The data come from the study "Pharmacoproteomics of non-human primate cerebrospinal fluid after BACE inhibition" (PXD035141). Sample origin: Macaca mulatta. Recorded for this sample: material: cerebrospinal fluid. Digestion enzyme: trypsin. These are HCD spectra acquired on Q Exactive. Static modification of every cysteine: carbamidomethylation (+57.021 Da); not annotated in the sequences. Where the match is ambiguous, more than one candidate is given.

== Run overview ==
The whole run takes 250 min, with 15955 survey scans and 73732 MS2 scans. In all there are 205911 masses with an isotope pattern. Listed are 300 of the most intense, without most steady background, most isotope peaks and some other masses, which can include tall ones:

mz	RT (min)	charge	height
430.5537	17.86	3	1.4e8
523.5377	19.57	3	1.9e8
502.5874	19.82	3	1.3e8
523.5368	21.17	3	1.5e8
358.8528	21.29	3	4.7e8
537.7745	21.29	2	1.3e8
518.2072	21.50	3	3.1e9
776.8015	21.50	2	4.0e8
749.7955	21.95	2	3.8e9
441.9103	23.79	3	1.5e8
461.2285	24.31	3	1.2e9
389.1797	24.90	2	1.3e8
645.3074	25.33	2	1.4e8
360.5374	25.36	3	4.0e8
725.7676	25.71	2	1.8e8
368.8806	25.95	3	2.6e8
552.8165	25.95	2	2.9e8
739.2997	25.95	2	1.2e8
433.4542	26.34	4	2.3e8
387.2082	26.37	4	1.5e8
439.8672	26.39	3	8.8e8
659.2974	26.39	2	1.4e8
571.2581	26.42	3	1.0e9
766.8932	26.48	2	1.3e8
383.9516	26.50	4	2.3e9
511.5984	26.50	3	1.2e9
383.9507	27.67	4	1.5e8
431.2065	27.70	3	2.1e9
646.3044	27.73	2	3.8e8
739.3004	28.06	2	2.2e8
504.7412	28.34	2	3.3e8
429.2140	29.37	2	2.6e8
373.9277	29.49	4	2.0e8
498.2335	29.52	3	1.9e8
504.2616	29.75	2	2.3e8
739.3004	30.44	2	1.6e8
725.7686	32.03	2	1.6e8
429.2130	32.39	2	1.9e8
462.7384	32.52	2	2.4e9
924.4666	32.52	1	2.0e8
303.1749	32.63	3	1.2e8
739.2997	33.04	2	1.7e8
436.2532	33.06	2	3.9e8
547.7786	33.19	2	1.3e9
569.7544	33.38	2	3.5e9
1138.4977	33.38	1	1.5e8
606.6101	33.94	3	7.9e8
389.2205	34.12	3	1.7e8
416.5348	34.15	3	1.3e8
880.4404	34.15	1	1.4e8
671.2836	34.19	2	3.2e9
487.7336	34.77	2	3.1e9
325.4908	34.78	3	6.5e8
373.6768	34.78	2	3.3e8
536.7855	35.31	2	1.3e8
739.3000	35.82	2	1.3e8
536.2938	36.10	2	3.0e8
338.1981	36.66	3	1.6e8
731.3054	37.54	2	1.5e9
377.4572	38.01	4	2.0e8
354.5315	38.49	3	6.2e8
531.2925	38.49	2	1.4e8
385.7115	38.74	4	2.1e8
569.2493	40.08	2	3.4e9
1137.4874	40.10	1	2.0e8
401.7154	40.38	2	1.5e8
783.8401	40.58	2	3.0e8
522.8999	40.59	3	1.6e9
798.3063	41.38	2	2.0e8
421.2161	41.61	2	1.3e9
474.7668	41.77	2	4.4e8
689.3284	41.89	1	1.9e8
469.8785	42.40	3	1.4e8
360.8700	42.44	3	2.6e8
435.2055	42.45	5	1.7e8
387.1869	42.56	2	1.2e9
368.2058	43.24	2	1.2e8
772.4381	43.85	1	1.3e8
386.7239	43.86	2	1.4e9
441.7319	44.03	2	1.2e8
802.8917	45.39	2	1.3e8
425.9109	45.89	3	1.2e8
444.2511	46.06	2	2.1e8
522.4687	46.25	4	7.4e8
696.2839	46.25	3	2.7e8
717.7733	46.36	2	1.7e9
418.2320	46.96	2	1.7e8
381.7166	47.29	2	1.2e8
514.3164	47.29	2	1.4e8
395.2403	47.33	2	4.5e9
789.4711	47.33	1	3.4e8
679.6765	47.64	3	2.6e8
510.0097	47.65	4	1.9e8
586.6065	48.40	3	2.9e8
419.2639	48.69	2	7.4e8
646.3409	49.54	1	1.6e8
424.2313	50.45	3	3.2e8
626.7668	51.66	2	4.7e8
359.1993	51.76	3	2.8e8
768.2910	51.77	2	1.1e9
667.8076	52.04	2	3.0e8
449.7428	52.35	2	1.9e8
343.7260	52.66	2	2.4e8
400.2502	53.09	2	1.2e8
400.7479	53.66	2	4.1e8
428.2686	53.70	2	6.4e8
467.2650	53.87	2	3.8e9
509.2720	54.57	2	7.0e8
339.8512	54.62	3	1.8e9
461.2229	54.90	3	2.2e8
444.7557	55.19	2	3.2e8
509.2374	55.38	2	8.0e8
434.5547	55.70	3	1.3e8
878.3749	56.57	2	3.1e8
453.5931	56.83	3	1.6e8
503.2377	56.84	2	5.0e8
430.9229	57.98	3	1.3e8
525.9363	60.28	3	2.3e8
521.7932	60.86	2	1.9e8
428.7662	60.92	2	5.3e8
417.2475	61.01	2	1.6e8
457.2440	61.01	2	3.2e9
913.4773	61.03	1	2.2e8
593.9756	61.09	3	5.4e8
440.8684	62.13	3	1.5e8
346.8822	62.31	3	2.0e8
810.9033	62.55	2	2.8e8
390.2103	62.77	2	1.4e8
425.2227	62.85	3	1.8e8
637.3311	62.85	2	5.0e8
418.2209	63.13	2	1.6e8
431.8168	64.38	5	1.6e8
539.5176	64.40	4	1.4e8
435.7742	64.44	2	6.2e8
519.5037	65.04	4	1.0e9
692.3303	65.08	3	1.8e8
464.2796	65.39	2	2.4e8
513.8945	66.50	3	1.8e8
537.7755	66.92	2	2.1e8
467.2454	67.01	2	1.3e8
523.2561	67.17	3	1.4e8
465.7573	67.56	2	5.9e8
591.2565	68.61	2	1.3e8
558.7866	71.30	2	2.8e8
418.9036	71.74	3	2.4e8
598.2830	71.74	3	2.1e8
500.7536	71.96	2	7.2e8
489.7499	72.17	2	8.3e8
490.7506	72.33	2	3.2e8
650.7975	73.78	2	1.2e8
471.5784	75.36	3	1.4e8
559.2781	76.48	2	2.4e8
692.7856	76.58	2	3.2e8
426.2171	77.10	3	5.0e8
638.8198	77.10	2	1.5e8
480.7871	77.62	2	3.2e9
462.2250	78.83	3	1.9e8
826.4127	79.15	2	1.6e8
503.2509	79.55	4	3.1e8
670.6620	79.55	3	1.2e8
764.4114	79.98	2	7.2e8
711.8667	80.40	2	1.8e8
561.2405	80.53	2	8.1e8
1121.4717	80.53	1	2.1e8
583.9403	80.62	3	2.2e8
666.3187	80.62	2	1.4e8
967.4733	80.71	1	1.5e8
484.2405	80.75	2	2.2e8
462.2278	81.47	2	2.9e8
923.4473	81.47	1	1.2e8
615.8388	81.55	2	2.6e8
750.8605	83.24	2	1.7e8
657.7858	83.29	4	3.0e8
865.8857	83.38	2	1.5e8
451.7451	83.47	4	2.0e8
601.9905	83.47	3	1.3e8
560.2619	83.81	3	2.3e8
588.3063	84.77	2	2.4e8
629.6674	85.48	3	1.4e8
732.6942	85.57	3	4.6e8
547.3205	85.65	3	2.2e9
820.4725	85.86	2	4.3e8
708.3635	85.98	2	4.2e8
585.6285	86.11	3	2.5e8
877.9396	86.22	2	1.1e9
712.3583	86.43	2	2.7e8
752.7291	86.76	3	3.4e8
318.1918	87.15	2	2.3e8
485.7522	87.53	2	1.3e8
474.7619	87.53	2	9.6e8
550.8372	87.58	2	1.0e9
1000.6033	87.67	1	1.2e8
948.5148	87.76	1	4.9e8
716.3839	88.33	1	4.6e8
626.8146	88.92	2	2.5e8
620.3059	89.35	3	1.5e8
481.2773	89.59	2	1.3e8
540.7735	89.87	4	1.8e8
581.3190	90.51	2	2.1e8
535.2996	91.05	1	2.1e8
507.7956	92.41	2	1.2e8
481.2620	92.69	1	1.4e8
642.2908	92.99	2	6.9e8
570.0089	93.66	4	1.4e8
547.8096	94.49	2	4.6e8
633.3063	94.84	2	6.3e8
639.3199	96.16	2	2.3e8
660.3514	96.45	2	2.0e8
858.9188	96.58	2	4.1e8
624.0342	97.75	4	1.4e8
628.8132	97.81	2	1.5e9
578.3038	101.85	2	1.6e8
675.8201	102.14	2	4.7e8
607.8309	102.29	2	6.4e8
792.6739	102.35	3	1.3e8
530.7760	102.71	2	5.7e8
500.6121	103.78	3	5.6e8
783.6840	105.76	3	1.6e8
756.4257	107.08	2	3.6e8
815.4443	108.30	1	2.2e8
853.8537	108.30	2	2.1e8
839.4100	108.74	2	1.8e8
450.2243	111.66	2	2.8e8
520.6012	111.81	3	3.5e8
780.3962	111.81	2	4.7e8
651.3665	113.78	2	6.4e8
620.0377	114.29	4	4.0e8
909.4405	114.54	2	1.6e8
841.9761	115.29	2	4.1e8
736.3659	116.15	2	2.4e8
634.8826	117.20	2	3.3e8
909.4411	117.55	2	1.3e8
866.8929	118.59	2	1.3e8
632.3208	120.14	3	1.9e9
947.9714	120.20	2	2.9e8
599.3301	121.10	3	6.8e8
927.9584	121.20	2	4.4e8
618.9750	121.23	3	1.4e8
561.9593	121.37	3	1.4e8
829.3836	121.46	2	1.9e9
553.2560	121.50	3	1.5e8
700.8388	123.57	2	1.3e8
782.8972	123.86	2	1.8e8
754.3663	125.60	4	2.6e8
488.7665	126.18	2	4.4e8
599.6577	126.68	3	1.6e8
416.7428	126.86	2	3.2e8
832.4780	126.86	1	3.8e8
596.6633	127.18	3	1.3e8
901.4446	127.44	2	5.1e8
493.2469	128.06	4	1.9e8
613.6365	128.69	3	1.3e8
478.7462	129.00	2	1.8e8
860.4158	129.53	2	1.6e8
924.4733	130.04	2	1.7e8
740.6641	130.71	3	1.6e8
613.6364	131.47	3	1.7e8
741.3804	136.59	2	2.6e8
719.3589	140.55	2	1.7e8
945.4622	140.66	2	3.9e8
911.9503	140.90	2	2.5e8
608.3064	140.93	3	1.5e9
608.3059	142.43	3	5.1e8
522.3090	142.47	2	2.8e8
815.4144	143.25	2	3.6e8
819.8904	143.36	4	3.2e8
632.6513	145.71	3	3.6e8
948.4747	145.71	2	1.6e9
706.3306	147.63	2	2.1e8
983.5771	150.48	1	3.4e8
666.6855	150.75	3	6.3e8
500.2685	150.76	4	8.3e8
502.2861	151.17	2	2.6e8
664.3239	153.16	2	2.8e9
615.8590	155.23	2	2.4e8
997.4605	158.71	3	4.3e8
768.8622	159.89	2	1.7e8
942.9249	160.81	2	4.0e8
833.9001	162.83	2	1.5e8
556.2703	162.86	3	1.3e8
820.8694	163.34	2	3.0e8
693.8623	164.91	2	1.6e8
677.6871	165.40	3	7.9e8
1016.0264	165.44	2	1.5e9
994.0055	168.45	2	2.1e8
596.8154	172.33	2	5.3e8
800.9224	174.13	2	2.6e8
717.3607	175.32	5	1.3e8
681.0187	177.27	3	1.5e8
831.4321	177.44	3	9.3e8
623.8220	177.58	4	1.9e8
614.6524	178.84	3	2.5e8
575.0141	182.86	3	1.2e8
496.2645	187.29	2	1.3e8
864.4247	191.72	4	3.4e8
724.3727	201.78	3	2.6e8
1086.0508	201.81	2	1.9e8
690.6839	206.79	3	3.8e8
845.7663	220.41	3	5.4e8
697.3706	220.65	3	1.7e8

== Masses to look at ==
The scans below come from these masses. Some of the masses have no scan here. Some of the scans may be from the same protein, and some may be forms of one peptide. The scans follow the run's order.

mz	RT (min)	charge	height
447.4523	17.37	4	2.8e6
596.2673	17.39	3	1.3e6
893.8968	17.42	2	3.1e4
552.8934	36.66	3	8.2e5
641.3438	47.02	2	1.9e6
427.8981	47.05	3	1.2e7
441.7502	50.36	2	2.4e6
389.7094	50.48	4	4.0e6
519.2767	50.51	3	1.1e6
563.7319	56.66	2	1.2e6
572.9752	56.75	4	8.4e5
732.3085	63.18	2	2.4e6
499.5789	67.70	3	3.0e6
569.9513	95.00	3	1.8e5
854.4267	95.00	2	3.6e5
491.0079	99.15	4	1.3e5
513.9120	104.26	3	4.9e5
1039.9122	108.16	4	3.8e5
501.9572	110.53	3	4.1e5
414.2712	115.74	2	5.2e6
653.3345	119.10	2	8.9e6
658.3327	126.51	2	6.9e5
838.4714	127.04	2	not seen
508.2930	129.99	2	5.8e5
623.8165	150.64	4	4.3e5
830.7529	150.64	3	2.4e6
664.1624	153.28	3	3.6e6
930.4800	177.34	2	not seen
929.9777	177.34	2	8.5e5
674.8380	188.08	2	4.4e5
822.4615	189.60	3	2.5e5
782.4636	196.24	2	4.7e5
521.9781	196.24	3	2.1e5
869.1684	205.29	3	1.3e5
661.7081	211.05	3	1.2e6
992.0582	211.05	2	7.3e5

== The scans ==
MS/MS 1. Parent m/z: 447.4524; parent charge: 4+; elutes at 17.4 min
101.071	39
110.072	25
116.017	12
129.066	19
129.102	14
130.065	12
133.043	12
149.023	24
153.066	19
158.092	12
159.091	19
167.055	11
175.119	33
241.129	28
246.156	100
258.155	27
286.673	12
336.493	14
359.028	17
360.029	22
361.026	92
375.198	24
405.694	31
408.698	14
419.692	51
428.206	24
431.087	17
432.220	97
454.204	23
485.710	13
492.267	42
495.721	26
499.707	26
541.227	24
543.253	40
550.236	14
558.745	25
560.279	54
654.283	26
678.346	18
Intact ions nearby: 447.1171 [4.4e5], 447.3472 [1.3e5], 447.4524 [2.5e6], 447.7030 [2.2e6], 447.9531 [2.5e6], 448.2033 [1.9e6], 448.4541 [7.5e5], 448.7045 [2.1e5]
Interpreted peaks:
mz,ion
175.119,y1
246.156,y2
375.198,y3
432.220,y4
560.279,y5
258.155,b2
492.267,b4
678.346,b5
419.692,b6++
499.707,b7++
550.236,b8++
158.092,y1-NH3
543.253,y5-NH3
241.129,b2-NH3
541.227,b8-H2O++
101.071,Imm-Q
110.072,Imm-H
133.043,Imm-C(cam)
159.091,Imm-W
Peptide matches:
- TRPHWCCTQQGEAR (confident, 99%)

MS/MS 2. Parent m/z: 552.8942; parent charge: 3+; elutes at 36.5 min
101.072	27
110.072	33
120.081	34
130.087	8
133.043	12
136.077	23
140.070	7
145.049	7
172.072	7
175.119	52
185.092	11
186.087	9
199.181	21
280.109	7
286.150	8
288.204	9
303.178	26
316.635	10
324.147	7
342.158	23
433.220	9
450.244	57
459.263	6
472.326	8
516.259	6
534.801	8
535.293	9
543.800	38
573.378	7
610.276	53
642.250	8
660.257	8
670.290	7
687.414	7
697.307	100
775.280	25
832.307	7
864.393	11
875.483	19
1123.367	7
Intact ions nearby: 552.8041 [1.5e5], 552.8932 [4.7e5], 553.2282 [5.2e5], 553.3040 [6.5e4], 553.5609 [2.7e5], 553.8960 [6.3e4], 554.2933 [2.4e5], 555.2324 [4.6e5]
Interpreted peaks:
mz,ion
175.119,y1
303.178,y2
450.244,y3
610.276,y4
697.307,y5
342.158,b3
660.257,b6
775.280,b7
832.307,b8
286.150,y2-NH3
433.220,y3-NH3
324.147,b3-H2O
642.250,b6-H2O
186.087,internal GQ
101.072,Imm-Q
110.072,Imm-H
120.081,Imm-F
133.043,Imm-C(cam)
Peptide matches:
- GFHCSADGQSCFQR (confident, 99%)

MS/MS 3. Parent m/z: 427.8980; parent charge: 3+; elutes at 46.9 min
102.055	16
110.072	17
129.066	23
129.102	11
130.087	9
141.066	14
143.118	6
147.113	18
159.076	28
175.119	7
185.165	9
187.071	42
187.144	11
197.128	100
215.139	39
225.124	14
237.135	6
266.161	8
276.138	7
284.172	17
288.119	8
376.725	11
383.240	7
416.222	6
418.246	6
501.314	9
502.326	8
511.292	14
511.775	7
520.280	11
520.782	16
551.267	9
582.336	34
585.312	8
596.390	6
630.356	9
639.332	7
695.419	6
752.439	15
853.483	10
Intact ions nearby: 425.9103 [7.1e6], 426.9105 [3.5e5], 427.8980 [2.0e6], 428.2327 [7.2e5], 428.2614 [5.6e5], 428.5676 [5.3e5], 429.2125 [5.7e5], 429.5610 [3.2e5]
Interpreted peaks:
mz,ion
147.113,y1
284.172,y2
383.240,y3
582.336,y5
695.419,y6
752.439,y7
376.725,y7++
853.483,y8
520.280,y10++
129.102,y1-H2O
130.087,y1-NH3
266.161,y2-H2O
418.246,y8-H2O++
225.124,b2-H2O
102.055,a1
215.139,a2
141.066,internal TG-H2O
159.076,internal TG
187.071,internal GE
237.135,internal VH
288.119,internal GET
110.072,Imm-H
Peptide matches:
- EIGETGLAQVHK (confident, 99%)

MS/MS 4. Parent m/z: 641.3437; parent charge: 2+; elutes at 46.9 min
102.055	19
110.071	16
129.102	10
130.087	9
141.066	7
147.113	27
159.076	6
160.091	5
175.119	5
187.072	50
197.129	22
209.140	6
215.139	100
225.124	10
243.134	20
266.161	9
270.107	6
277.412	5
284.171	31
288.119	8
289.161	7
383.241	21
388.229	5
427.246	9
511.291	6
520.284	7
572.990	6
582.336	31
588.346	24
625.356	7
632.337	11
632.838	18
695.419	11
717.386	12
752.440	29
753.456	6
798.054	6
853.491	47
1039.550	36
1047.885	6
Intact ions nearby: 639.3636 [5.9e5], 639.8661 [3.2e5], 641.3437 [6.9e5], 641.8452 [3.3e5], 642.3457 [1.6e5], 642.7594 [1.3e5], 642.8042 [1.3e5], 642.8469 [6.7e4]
The same neutral mass as scan 3, at another charge and at about the same time. Recurring here: scan 3's y1, y2, y3, y5, y6, y7, y8 and y10++.
Interpreted peaks:
mz,ion
147.113,y1
284.171,y2
383.241,y3
511.291,y4
582.336,y5
695.419,y6
752.440,y7
853.491,y8
427.246,y8++
1039.550,y10
520.284,y10++
243.134,b2
129.102,y1-H2O
130.087,y1-NH3
266.161,y2-H2O
225.124,b2-H2O
102.055,a1
215.139,a2
632.337,precursor-H2O++
141.066,internal TG-H2O
159.076,internal TG
187.072,internal GE
270.107,internal GET-H2O
288.119,internal GET
110.071,Imm-H
Peptide matches:
- EIGETGLAQVHK (confident, 99%)

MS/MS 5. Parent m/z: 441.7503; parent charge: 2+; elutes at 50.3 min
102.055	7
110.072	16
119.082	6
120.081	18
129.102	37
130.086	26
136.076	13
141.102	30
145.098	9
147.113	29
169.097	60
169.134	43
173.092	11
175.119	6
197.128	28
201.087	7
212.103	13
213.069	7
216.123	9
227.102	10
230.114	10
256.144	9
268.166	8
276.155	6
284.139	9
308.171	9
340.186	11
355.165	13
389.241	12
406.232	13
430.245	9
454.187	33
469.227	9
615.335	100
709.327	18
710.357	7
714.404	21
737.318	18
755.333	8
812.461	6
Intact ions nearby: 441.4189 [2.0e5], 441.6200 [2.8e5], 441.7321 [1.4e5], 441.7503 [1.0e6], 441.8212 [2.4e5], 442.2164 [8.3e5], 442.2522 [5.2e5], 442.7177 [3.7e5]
Interpreted peaks:
mz,ion
147.113,y1
276.155,y2
389.241,y3
615.335,y5
308.171,y5++
714.404,y6
406.232,y7++
169.097,b2
268.166,b3
129.102,y1-H2O
130.086,y1-NH3
141.102,a2
169.134,internal PV-CO
197.128,internal PV
227.102,internal PE
340.186,internal PEL
469.227,internal PELE
102.055,Imm-E
Peptide matches:
- APVPELEK (confident, 99%)

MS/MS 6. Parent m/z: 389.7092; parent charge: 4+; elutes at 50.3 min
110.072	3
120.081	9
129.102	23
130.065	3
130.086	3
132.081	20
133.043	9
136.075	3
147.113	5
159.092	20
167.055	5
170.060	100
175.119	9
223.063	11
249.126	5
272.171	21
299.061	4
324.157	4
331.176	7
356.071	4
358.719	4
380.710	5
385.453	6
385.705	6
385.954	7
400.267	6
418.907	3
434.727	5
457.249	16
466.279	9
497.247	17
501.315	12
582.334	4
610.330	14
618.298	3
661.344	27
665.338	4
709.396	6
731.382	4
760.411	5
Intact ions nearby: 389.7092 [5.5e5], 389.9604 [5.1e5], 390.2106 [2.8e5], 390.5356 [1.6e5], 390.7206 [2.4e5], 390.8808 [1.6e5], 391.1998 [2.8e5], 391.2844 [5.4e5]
Interpreted peaks:
mz,ion
175.119,y1
272.171,y2
400.267,y3
501.315,y4
661.344,y5
331.176,y5++
760.411,y6
380.710,y6++
418.907,y10+++
457.249,y11+++
385.453,precursor-NH3++++
497.247,internal DRPQ
133.043,Imm-C(cam)
159.092,Imm-W
385.705,precursor-NH3++++ 13C
385.954,precursor-NH3++++ 13C2
Peptide matches:
- WDRPQIVCTKPR (confident, 99%)

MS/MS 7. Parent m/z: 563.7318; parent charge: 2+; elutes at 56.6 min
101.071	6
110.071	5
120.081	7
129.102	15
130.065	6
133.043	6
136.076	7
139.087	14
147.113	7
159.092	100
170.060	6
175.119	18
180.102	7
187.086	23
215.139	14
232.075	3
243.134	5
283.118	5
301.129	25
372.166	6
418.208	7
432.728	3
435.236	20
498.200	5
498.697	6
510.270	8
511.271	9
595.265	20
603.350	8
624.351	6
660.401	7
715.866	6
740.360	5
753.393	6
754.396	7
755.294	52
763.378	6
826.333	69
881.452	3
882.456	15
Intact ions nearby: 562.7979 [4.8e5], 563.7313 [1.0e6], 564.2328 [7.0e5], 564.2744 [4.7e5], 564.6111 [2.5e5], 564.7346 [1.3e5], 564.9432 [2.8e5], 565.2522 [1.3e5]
Interpreted peaks:
mz,ion
175.119,y1
435.236,y3
595.265,y4
755.294,y5
826.333,y6
301.129,b3
372.166,b4
418.208,y3-NH3
498.200,y7-NH3++
283.118,b3-H2O
232.075,internal AC
133.043,Imm-C(cam)
136.076,Imm-Y
159.092,Imm-W
498.697,y7-NH3++ 13C
Peptide matches:
- GGWACCPYR (confident, 99%)

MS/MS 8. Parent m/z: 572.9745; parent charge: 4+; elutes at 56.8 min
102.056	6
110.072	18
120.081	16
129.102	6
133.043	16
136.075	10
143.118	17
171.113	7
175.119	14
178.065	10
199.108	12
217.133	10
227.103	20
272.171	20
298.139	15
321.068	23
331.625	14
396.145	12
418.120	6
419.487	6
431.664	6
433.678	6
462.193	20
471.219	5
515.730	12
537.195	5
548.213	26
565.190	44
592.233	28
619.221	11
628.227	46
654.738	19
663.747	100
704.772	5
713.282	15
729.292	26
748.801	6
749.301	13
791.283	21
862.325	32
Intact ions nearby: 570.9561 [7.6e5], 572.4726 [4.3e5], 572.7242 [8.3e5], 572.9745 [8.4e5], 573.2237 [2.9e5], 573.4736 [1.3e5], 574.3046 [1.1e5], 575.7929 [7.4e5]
Interpreted peaks:
mz,ion
175.119,y1
272.171,y2
592.233,y4
729.292,y5
433.678,y6++
462.193,y7++
548.213,y9++
628.227,y10++
663.747,y11++
713.282,y12++
748.801,y13++
321.068,b2
418.120,b3
565.190,b4
791.283,b6
862.325,b7
654.738,y11-H2O++
704.772,y12-NH3++
133.043,a1
537.195,a4
143.118,internal AV-CO
171.113,internal AV
199.108,internal PE-CO
227.103,internal PE
298.139,internal PEA
102.056,Imm-E
110.072,Imm-H
120.081,Imm-F
749.301,y13++ 13C
Peptide matches:
- CCPFPEAVACGDGHHCCPR isolated at M+2 (confident, 99%)

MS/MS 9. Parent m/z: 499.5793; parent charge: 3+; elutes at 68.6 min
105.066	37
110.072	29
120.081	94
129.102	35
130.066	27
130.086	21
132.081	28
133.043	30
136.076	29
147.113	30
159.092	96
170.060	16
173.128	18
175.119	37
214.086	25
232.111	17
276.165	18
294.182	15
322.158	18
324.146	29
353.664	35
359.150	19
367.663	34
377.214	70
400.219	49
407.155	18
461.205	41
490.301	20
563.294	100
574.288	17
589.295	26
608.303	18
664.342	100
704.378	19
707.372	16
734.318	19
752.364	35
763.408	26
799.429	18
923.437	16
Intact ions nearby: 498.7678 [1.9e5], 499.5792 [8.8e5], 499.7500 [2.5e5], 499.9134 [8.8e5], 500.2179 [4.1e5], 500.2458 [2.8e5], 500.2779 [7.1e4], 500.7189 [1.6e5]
Interpreted peaks:
mz,ion
175.119,y1
276.165,y2
377.214,y3
563.294,y4
664.342,y5
763.408,y6
923.437,y7
324.146,b2
461.205,b3
574.288,b4
734.318,b5
367.663,b5++
110.072,Imm-H
133.043,Imm-C(cam)
159.092,Imm-W
Peptide matches:
- WHHICVTWTTR (confident, 99%)

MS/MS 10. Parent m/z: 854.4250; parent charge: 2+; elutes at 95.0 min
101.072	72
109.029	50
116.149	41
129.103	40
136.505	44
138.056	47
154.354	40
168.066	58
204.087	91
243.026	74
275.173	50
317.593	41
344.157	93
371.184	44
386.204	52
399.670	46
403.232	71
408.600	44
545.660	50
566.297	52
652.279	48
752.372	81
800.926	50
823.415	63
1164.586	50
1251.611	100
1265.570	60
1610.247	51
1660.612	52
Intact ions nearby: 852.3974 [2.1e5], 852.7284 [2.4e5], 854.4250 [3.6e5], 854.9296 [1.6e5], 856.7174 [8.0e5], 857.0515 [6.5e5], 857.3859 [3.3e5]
Interpreted peaks:
mz,ion
275.173,y2
403.232,y3
566.297,y4
752.372,y5
823.415,y6
1164.586,y9
1251.611,y10
344.157,b4
129.103,y1-H2O
386.204,y3-NH3
101.072,Imm-Q
Peptide matches:
- ASQGISNNLAWYQQK (confident, 99%)

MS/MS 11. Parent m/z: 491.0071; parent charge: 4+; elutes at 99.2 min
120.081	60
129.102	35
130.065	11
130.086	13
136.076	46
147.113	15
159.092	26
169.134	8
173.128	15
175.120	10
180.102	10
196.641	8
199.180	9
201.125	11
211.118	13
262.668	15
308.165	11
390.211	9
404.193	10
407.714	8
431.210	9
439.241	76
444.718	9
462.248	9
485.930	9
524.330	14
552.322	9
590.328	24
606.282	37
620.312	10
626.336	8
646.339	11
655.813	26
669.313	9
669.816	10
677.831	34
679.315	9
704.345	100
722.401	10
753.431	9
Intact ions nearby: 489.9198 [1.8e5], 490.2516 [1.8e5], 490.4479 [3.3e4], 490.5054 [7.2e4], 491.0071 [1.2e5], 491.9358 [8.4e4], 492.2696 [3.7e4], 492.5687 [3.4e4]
Interpreted peaks:
mz,ion
175.120,y1
462.248,y4
606.282,y9++
655.813,y10++
704.345,y11++
439.241,b4
552.322,b5
211.118,b2-NH3
524.330,a5
136.076,Imm-Y
159.092,Imm-W
Peptide matches:
- ARPNIPVYRDWEMVGR isolated at M+2 (fairly confident, 90%)

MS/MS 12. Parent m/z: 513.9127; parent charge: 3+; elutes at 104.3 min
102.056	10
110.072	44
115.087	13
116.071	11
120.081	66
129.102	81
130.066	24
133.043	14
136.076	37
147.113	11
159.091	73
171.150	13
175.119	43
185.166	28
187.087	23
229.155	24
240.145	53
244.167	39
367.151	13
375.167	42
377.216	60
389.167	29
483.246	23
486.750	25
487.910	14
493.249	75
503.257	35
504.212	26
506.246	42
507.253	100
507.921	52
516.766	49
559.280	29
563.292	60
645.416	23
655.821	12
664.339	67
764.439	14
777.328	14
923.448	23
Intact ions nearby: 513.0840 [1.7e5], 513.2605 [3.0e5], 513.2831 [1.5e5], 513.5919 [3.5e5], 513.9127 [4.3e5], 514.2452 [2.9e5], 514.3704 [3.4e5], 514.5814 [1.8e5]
Relative to scan 9, this peptide measures about 43.00 Da heavier. The peaks in common include scan 9's y1, y3, y4, y5 and y7. Shifted by that mass, divided by the ion's charge: that scan's b2 to 367.151, b3 to 504.212, b5 to 777.328, b5++ to 389.167.
Interpreted peaks:
mz,ion
175.119,y1
377.216,y3
563.292,y4
664.339,y5
923.448,y7
655.821,y10++
367.151,b2
504.212,b3
777.328,b5
389.167,b5++
110.072,Imm-H
133.043,Imm-C(cam)
159.091,Imm-W
Peptide matches:
- [Carbamyl]-WHHICVTWTTR (fairly confident, 85%)

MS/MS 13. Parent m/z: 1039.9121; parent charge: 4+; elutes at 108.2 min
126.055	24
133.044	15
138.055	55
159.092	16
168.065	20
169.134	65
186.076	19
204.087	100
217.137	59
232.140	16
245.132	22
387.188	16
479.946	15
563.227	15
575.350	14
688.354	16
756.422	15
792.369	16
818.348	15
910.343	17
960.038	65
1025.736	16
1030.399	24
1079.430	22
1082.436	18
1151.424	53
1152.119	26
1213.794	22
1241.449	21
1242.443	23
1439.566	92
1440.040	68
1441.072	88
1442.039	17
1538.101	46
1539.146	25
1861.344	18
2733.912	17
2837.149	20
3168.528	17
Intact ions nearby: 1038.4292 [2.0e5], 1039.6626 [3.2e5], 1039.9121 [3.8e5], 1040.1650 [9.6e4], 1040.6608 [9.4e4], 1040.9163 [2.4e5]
Interpreted peaks:
mz,ion
232.140,y2
792.369,y7
1241.449,y20++
1439.566,y24++
960.038,y24+++
245.132,b2
217.137,a2
133.044,Imm-C(cam)
159.092,Imm-W
Peptide matches:
- LMSGEWGCCPVPEAVCCSDHQHCCPQGYTCVAEGR isolated at M+2 (tentative, 60%)

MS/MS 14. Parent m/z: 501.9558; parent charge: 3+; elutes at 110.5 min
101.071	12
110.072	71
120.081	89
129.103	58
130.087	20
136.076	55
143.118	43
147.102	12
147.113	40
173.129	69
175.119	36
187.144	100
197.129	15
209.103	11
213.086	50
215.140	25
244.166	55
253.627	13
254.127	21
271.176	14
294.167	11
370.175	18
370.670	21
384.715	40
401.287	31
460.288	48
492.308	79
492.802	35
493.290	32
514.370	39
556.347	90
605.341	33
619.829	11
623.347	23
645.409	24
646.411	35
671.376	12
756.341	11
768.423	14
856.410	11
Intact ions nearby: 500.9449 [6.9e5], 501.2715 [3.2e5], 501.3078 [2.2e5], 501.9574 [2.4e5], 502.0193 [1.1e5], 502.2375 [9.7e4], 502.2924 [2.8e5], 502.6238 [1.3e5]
Interpreted peaks:
mz,ion
147.113,y1
556.347,y5
671.376,y6
768.423,y7
384.715,y7++
215.140,b2
623.347,b6
129.103,y1-H2O
130.087,y1-NH3
197.129,b2-H2O
605.341,b6-H2O
187.144,a2
101.071,Imm-Q
110.072,Imm-H
Peptide matches:
- TLAHLSLPDPQALK (fairly confident, 90%)
Likely interfering peptide: RHPDYSVMLLLR, 3+, precursor 500.61. Ions: y1 175.119, b2 294.167, y3 401.287, y4 514.370, y5 645.409, b6 756.341

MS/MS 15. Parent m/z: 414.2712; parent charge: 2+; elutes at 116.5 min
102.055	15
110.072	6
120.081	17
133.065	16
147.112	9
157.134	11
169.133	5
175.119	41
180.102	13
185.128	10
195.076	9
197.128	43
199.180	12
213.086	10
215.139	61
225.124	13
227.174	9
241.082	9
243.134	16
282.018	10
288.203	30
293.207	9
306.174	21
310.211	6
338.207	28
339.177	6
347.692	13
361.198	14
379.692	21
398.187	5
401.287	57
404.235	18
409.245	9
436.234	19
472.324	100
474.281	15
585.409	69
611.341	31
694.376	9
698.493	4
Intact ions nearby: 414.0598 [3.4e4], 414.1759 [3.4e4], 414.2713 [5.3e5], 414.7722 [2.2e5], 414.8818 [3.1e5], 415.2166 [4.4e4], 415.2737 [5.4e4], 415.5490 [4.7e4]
Interpreted peaks:
mz,ion
175.119,y1
288.203,y2
401.287,y3
472.324,y4
585.409,y5
293.207,y5++
698.493,y6
243.134,b2
225.124,b2-H2O
338.207,b3-H2O
409.245,b4-H2O
102.055,a1
215.139,a2
157.134,internal LA-CO
185.128,internal LA
199.180,internal LL-CO
227.174,internal LL
Peptide matches:
- ELLALIR (confident, 99%)

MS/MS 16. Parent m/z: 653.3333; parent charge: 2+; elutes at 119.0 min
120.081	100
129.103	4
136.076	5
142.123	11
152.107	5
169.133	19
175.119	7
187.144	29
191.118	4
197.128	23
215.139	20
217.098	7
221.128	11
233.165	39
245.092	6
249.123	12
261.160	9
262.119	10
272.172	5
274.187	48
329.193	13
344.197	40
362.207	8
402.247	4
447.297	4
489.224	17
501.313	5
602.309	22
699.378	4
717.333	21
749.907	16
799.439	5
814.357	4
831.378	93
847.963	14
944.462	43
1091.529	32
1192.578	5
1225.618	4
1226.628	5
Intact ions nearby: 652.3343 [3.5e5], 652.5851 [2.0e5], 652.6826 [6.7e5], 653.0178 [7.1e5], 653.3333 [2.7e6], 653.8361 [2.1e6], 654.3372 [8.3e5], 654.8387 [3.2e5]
Interpreted peaks:
mz,ion
175.119,y1
272.172,y2
329.193,y3
489.224,y4
602.309,y5
717.333,y6
831.378,y7
944.462,y8
1091.529,y9
1192.578,y10
215.139,b2
362.207,b3
814.357,y7-NH3
197.128,b2-H2O
344.197,b3-H2O
799.439,b7-H2O
187.144,a2
221.128,internal TF-CO
233.165,internal FI-CO
249.123,internal TF
261.160,internal FI
120.081,Imm-F
Peptide matches:
- LTFINDLCGPR (confident, 99%)

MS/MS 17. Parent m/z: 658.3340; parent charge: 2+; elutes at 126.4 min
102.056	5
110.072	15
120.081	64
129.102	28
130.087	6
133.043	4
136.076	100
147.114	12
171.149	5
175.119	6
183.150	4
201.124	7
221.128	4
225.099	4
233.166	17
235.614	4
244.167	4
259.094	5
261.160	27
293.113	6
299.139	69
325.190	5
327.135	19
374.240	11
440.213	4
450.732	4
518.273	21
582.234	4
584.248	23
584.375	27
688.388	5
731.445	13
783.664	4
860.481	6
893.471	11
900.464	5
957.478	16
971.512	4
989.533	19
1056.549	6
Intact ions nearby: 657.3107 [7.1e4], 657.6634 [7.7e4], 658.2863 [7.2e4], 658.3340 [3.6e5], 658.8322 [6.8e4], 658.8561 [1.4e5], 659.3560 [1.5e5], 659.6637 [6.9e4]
Interpreted peaks:
mz,ion
147.114,y1
374.240,y3
584.375,y5
731.445,y6
860.481,y7
989.533,y8
327.135,b2
129.102,y1-H2O
130.087,y1-NH3
971.512,y8-H2O
299.139,a2
259.094,internal EE
293.113,internal YE
325.190,internal PIN
102.056,Imm-E
120.081,Imm-F
136.076,Imm-Y
Peptide matches:
- YYEEFPINLK (confident, 99%)

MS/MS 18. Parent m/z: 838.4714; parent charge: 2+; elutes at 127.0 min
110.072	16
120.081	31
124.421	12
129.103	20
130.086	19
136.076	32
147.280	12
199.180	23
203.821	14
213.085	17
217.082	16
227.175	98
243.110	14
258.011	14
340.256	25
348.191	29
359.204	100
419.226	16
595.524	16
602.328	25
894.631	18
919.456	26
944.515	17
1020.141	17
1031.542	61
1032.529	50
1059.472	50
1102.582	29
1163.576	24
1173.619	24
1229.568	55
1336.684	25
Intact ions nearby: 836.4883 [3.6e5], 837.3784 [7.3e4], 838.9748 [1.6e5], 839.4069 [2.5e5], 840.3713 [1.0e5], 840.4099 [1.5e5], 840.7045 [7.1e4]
Interpreted peaks:
mz,ion
359.204,y3
602.328,y6
944.515,y9
1031.542,y10
1102.582,y11
1173.619,y12
1336.684,y13
227.175,b2
340.256,b3
199.180,a2
348.191,internal IYA
419.226,internal IYAA
136.076,Imm-Y
Peptide matches:
- LLIYAASTLQSGVPSR (confident, 99%)

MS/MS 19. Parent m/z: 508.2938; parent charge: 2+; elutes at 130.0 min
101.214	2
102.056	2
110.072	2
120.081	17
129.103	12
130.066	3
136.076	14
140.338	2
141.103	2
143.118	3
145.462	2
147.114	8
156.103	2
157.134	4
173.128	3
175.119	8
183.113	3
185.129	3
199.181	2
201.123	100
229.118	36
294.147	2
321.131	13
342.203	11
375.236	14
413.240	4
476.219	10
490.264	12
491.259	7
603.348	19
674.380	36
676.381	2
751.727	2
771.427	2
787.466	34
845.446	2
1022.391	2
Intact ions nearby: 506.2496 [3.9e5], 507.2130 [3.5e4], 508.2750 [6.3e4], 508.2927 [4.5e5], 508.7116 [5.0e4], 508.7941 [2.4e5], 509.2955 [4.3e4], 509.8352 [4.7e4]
Interpreted peaks:
mz,ion
175.119,y1
375.236,y3
490.264,y4
603.348,y5
674.380,y6
787.466,y7
229.118,b2
342.203,b3
413.240,b4
201.123,a2
157.134,internal LA-CO
185.129,internal LA
Peptide matches:
- DILAIDISR (confident, 99%)

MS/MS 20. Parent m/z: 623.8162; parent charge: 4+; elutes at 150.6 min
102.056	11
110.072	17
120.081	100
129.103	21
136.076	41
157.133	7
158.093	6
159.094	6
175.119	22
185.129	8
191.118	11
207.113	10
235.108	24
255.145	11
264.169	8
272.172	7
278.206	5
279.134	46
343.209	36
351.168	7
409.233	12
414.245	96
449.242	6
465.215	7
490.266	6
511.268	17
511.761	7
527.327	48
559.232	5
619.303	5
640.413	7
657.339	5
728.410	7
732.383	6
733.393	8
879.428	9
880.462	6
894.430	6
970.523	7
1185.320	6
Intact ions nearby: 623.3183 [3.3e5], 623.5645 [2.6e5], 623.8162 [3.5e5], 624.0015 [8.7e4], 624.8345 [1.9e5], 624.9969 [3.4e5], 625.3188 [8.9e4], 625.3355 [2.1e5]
Interpreted peaks:
mz,ion
175.119,y1
272.172,y2
343.209,y3
414.245,y4
527.327,y5
264.169,y5++
640.413,y6
235.108,b2
449.242,b4
158.093,y1-NH3
255.145,y2-NH3
207.113,a2
157.133,internal AL-CO
185.129,internal AL
102.056,Imm-E
110.072,Imm-H
120.081,Imm-F
136.076,Imm-Y
Peptide matches:
- YALTFAEAQEACHLSSAIIAAPR isolated at M+2 (fairly confident, 85%)

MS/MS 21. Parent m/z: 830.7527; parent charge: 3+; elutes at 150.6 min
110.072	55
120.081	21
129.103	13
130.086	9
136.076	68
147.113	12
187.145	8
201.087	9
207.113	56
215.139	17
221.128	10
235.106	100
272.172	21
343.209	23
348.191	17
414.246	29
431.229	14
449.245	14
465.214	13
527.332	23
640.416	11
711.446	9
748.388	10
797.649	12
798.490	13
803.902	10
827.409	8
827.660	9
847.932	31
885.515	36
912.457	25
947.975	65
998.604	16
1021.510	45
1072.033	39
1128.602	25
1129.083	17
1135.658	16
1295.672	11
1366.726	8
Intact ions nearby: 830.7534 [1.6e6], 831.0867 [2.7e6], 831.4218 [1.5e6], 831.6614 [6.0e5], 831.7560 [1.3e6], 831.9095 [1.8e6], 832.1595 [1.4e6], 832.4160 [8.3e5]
Interpreted peaks:
mz,ion
272.172,y2
343.209,y3
414.246,y4
527.332,y5
640.416,y6
711.446,y7
798.490,y8
885.515,y9
998.604,y10
1135.658,y11
1366.726,y13
748.388,y14++
847.932,y16++
912.457,y17++
947.975,y18++
1021.510,y19++
1072.033,y20++
235.106,b2
348.191,b3
449.245,b4
803.902,y15-NH3++
431.229,b4-H2O
207.113,a2
187.145,internal LT-CO
201.087,internal AE
215.139,internal LT
110.072,Imm-H
120.081,Imm-F
136.076,Imm-Y
Peptide matches:
- YALTFAEAQEACHLSSAIIAAPR (confident, 99%)

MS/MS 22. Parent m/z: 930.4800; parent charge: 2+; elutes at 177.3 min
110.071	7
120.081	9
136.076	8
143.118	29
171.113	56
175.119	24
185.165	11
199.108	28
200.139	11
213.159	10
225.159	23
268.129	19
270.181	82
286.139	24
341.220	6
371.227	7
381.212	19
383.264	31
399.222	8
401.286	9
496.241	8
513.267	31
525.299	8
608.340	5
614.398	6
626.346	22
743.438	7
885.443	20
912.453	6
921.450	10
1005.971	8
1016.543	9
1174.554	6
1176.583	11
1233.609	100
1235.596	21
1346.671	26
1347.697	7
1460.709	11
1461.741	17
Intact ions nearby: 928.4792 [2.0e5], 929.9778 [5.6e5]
Interpreted peaks:
mz,ion
175.119,y1
401.286,y3
614.398,y5
743.438,y6
1016.543,y8
1176.583,y9
1233.609,y10
1346.671,y11
1460.709,y12
199.108,b2
286.139,b3
399.222,b4
513.267,b5
626.346,b6
268.129,b3-H2O
381.212,b4-H2O
496.241,b5-NH3
608.340,b6-H2O
171.113,a2
371.227,a4
921.450,precursor-NH3++
185.165,internal VL-CO
213.159,internal VL
525.299,internal PSLNI
Peptide matches:
- TPSLNIGCCIENVLLR isolated at M+1 (confident, 99%)

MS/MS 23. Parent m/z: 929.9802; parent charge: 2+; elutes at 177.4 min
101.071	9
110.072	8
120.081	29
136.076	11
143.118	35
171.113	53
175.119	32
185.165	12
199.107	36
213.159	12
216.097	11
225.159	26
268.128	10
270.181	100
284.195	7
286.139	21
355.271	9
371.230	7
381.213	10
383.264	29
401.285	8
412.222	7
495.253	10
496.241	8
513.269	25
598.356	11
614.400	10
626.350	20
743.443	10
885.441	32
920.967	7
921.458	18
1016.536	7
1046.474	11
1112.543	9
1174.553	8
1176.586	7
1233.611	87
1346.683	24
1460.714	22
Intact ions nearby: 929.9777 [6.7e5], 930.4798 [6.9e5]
Interpreted peaks:
mz,ion
175.119,y1
401.285,y3
614.400,y5
743.443,y6
1016.536,y8
1176.586,y9
1233.611,y10
1346.683,y11
1460.714,y12
199.107,b2
286.139,b3
513.269,b5
626.350,b6
268.128,b3-H2O
381.213,b4-H2O
495.253,b5-H2O
496.241,b5-NH3
171.113,a2
598.356,a6
920.967,precursor-H2O++
921.458,precursor-NH3++
185.165,internal VL-CO
213.159,internal VL
Peptide matches:
- TPSLNIGCCIENVLLR (confident, 99%)

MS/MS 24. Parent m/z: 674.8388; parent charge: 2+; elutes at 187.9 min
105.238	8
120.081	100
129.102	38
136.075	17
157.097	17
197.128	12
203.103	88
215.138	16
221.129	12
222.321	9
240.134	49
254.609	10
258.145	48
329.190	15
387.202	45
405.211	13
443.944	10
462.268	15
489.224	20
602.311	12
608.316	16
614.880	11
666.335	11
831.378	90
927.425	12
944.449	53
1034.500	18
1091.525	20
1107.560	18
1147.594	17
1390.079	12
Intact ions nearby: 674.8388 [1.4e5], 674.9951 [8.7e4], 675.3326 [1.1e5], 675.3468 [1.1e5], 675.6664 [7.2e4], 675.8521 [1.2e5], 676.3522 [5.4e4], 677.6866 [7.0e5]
Compared with scan 16, the neutral mass is about 43.01 Da heavier. Shared peaks include scan 16's y3, y4, y5, y7, y8 and y9. Shifted by that mass: scan 16's b2 to 258.145, b3 to 405.211.
Interpreted peaks:
mz,ion
329.190,y3
489.224,y4
602.311,y5
831.378,y7
944.449,y8
1091.525,y9
157.097,b1
258.145,b2
405.211,b3
927.425,y8-NH3
240.134,b2-H2O
387.202,b3-H2O
129.102,a1
666.335,precursor-NH3++
120.081,Imm-F
Peptide matches:
- [Carbamyl]-LTFINDLCGPR (fairly confident, 90%)

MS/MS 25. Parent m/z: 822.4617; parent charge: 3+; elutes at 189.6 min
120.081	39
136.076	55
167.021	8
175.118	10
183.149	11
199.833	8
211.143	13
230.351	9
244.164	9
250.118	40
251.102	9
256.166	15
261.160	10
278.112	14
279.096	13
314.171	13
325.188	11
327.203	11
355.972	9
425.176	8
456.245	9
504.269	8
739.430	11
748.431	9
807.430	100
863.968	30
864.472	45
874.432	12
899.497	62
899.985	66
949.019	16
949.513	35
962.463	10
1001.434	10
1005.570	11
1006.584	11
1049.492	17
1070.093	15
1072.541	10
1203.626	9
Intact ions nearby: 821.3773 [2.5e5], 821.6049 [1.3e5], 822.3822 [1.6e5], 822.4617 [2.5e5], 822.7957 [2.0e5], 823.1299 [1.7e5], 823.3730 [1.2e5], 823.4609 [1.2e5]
Interpreted peaks:
mz,ion
175.118,y1
807.430,y14++
863.968,y15++
899.497,y16++
949.019,y17++
1005.570,y18++
1070.093,y19++
256.166,b3
327.203,b4
456.245,b5
739.430,b8
864.472,y8-H2O
183.149,internal LP-CO
211.143,internal LP
261.160,internal LF
314.171,internal LAE
120.081,Imm-F
949.513,y17++ 13C
Peptide matches:
- AALAELVALPCLFTLQPRPSAAR (fairly confident, 90%)

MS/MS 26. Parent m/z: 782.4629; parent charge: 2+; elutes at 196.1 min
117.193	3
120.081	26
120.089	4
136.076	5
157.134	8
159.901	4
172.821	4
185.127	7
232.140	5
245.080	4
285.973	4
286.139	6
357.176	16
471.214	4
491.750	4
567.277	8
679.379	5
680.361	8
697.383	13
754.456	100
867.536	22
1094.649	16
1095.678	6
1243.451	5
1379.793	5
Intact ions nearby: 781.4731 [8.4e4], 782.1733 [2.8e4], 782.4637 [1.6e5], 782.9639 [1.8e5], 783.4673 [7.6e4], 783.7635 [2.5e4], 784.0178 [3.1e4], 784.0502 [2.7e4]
Interpreted peaks:
mz,ion
232.140,y2
754.456,y7
867.536,y8
1094.649,y10
1379.793,y13
185.127,b2
357.176,b4
697.383,b7
567.277,b6-NH3
679.379,b7-H2O
680.361,b7-NH3
157.134,a2
286.139,internal IDG
Peptide matches:
- AIDGLNLLPALLQGR (fairly confident, 90%)

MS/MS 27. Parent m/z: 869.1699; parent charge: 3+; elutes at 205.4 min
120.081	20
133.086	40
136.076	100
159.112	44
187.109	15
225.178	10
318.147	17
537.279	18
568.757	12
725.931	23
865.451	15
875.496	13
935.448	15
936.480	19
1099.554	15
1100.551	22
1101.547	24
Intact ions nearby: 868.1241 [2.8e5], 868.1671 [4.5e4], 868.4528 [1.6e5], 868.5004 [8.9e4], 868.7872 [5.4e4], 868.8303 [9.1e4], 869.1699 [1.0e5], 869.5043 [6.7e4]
Interpreted peaks: -
Peptide matches: no peptide assigned

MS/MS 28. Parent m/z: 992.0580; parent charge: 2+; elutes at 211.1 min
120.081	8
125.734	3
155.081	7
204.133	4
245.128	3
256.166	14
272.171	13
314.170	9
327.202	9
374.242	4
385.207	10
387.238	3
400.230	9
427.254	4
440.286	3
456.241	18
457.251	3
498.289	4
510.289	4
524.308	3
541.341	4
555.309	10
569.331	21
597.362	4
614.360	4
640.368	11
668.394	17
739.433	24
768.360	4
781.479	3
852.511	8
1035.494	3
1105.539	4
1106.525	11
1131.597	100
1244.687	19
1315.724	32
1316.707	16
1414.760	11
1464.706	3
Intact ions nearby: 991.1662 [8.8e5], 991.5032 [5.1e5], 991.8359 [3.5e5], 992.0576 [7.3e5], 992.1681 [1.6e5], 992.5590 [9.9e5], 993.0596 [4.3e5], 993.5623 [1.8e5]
Compared with scan 25, this peptide measures about 482.26 Da lighter. The peaks in common include that scan's b3, b4, b5 and b8.
Interpreted peaks:
mz,ion
272.171,y2
400.230,y3
614.360,y5
1131.597,y9
1244.687,y10
1315.724,y11
1414.760,y12
256.166,b3
327.202,b4
456.241,b5
569.331,b6
668.394,b7
739.433,b8
852.511,b9
314.170,internal LAE
385.207,internal ALAE
427.254,internal LAEL
120.081,Imm-F
Peptide matches:
- AALAELVALPCLFTLQPR (confident, 99%)

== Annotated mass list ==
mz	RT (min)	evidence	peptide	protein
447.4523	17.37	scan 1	TRPHWCCTQQGEAR	ECM1
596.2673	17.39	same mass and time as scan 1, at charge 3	TRPHWCCTQQGEAR	ECM1
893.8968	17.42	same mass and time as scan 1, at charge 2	TRPHWCCTQQGEAR	ECM1
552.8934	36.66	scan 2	GFHCSADGQSCFQR	GRN
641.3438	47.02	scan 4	EIGETGLAQVHK	NCAN
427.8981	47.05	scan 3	EIGETGLAQVHK	NCAN
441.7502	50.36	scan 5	APVPELEK	NCAN
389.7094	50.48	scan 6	WDRPQIVCTKPR	NCAN
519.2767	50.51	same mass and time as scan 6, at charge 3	WDRPQIVCTKPR	NCAN
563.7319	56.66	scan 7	GGWACCPYR	GRN
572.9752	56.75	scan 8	CCPFPEAVACGDGHHCCPR isolated at M+2	GRN
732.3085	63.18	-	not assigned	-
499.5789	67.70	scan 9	WHHICVTWTTR	NPTX1
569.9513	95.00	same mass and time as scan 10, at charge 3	ASQGISNNLAWYQQK	Ig-like domain-containing protein (A0A5F8A539)
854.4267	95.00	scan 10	ASQGISNNLAWYQQK	Ig-like domain-containing protein (A0A5F8A539)
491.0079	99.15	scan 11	ARPNIPVYRDWEMVGR isolated at M+2	GALNS
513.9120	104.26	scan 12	[Carbamyl]-WHHICVTWTTR	NPTX1
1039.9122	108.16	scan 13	LMSGEWGCCPVPEAVCCSDHQHCCPQGYTCVAEGR isolated at M+2 (uncertain)	GRN, if the peptide is right
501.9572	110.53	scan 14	TLAHLSLPDPQALK	GRN
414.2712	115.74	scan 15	ELLALIR	ECM1
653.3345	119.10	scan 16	LTFINDLCGPR	ECM1
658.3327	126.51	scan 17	YYEEFPINLK	GALNS
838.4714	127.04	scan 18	LLIYAASTLQSGVPSR	Ig-like domain-containing protein (A0A5F8A539)
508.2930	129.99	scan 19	DILAIDISR	ECM1
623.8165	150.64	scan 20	YALTFAEAQEACHLSSAIIAAPR isolated at M+2	NCAN
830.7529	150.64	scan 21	YALTFAEAQEACHLSSAIIAAPR	NCAN
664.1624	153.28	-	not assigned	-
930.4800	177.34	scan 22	TPSLNIGCCIENVLLR isolated at M+1	ICOSLG
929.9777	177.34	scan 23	TPSLNIGCCIENVLLR	ICOSLG
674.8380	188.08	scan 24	[Carbamyl]-LTFINDLCGPR	ECM1
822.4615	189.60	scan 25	AALAELVALPCLFTLQPRPSAAR	NCAN
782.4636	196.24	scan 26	AIDGLNLLPALLQGR	GALNS
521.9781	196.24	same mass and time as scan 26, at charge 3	AIDGLNLLPALLQGR	GALNS
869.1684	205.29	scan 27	not assigned	-
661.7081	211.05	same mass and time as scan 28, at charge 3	AALAELVALPCLFTLQPR	NCAN
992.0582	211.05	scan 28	AALAELVALPCLFTLQPR	NCAN

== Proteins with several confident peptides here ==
- Scans 1, 15, 16, 19 and 24: 4 peptides of Extracellular matrix protein 1 (ECM1, A0A5K1UPK1). These scans cover residues 280-293, 361-367, 435-443 and 493-503 of its 567 residues.
- Scans 2, 7, 8 and 14: 4 peptides of Progranulin (GRN, F7HAN1). These scans cover residues 83-115, 348-361 and 539-547 of its 593 residues. Scan 13 may belong here too.
- Scans 3, 4, 5, 6, 20, 21, 25 and 28: 6 peptides of Neurocan core protein (NCAN, H9FQA9). These scans cover residues 49-71, 171-193, 582-589, 707-718 and 1263-1274 of its 1320 residues.
- Scans 10 and 18: 2 peptides of Ig-like domain-containing protein (A0A5F8A539). These scans cover residues 34-48 and 55-70 of its 112 residues.
- Scans 11, 17 and 26: 3 peptides of N-acetylgalactosamine-6-sulfatase (GALNS, A0A5F8AA15). These scans cover residues 134-159 and 322-336 of its 599 residues.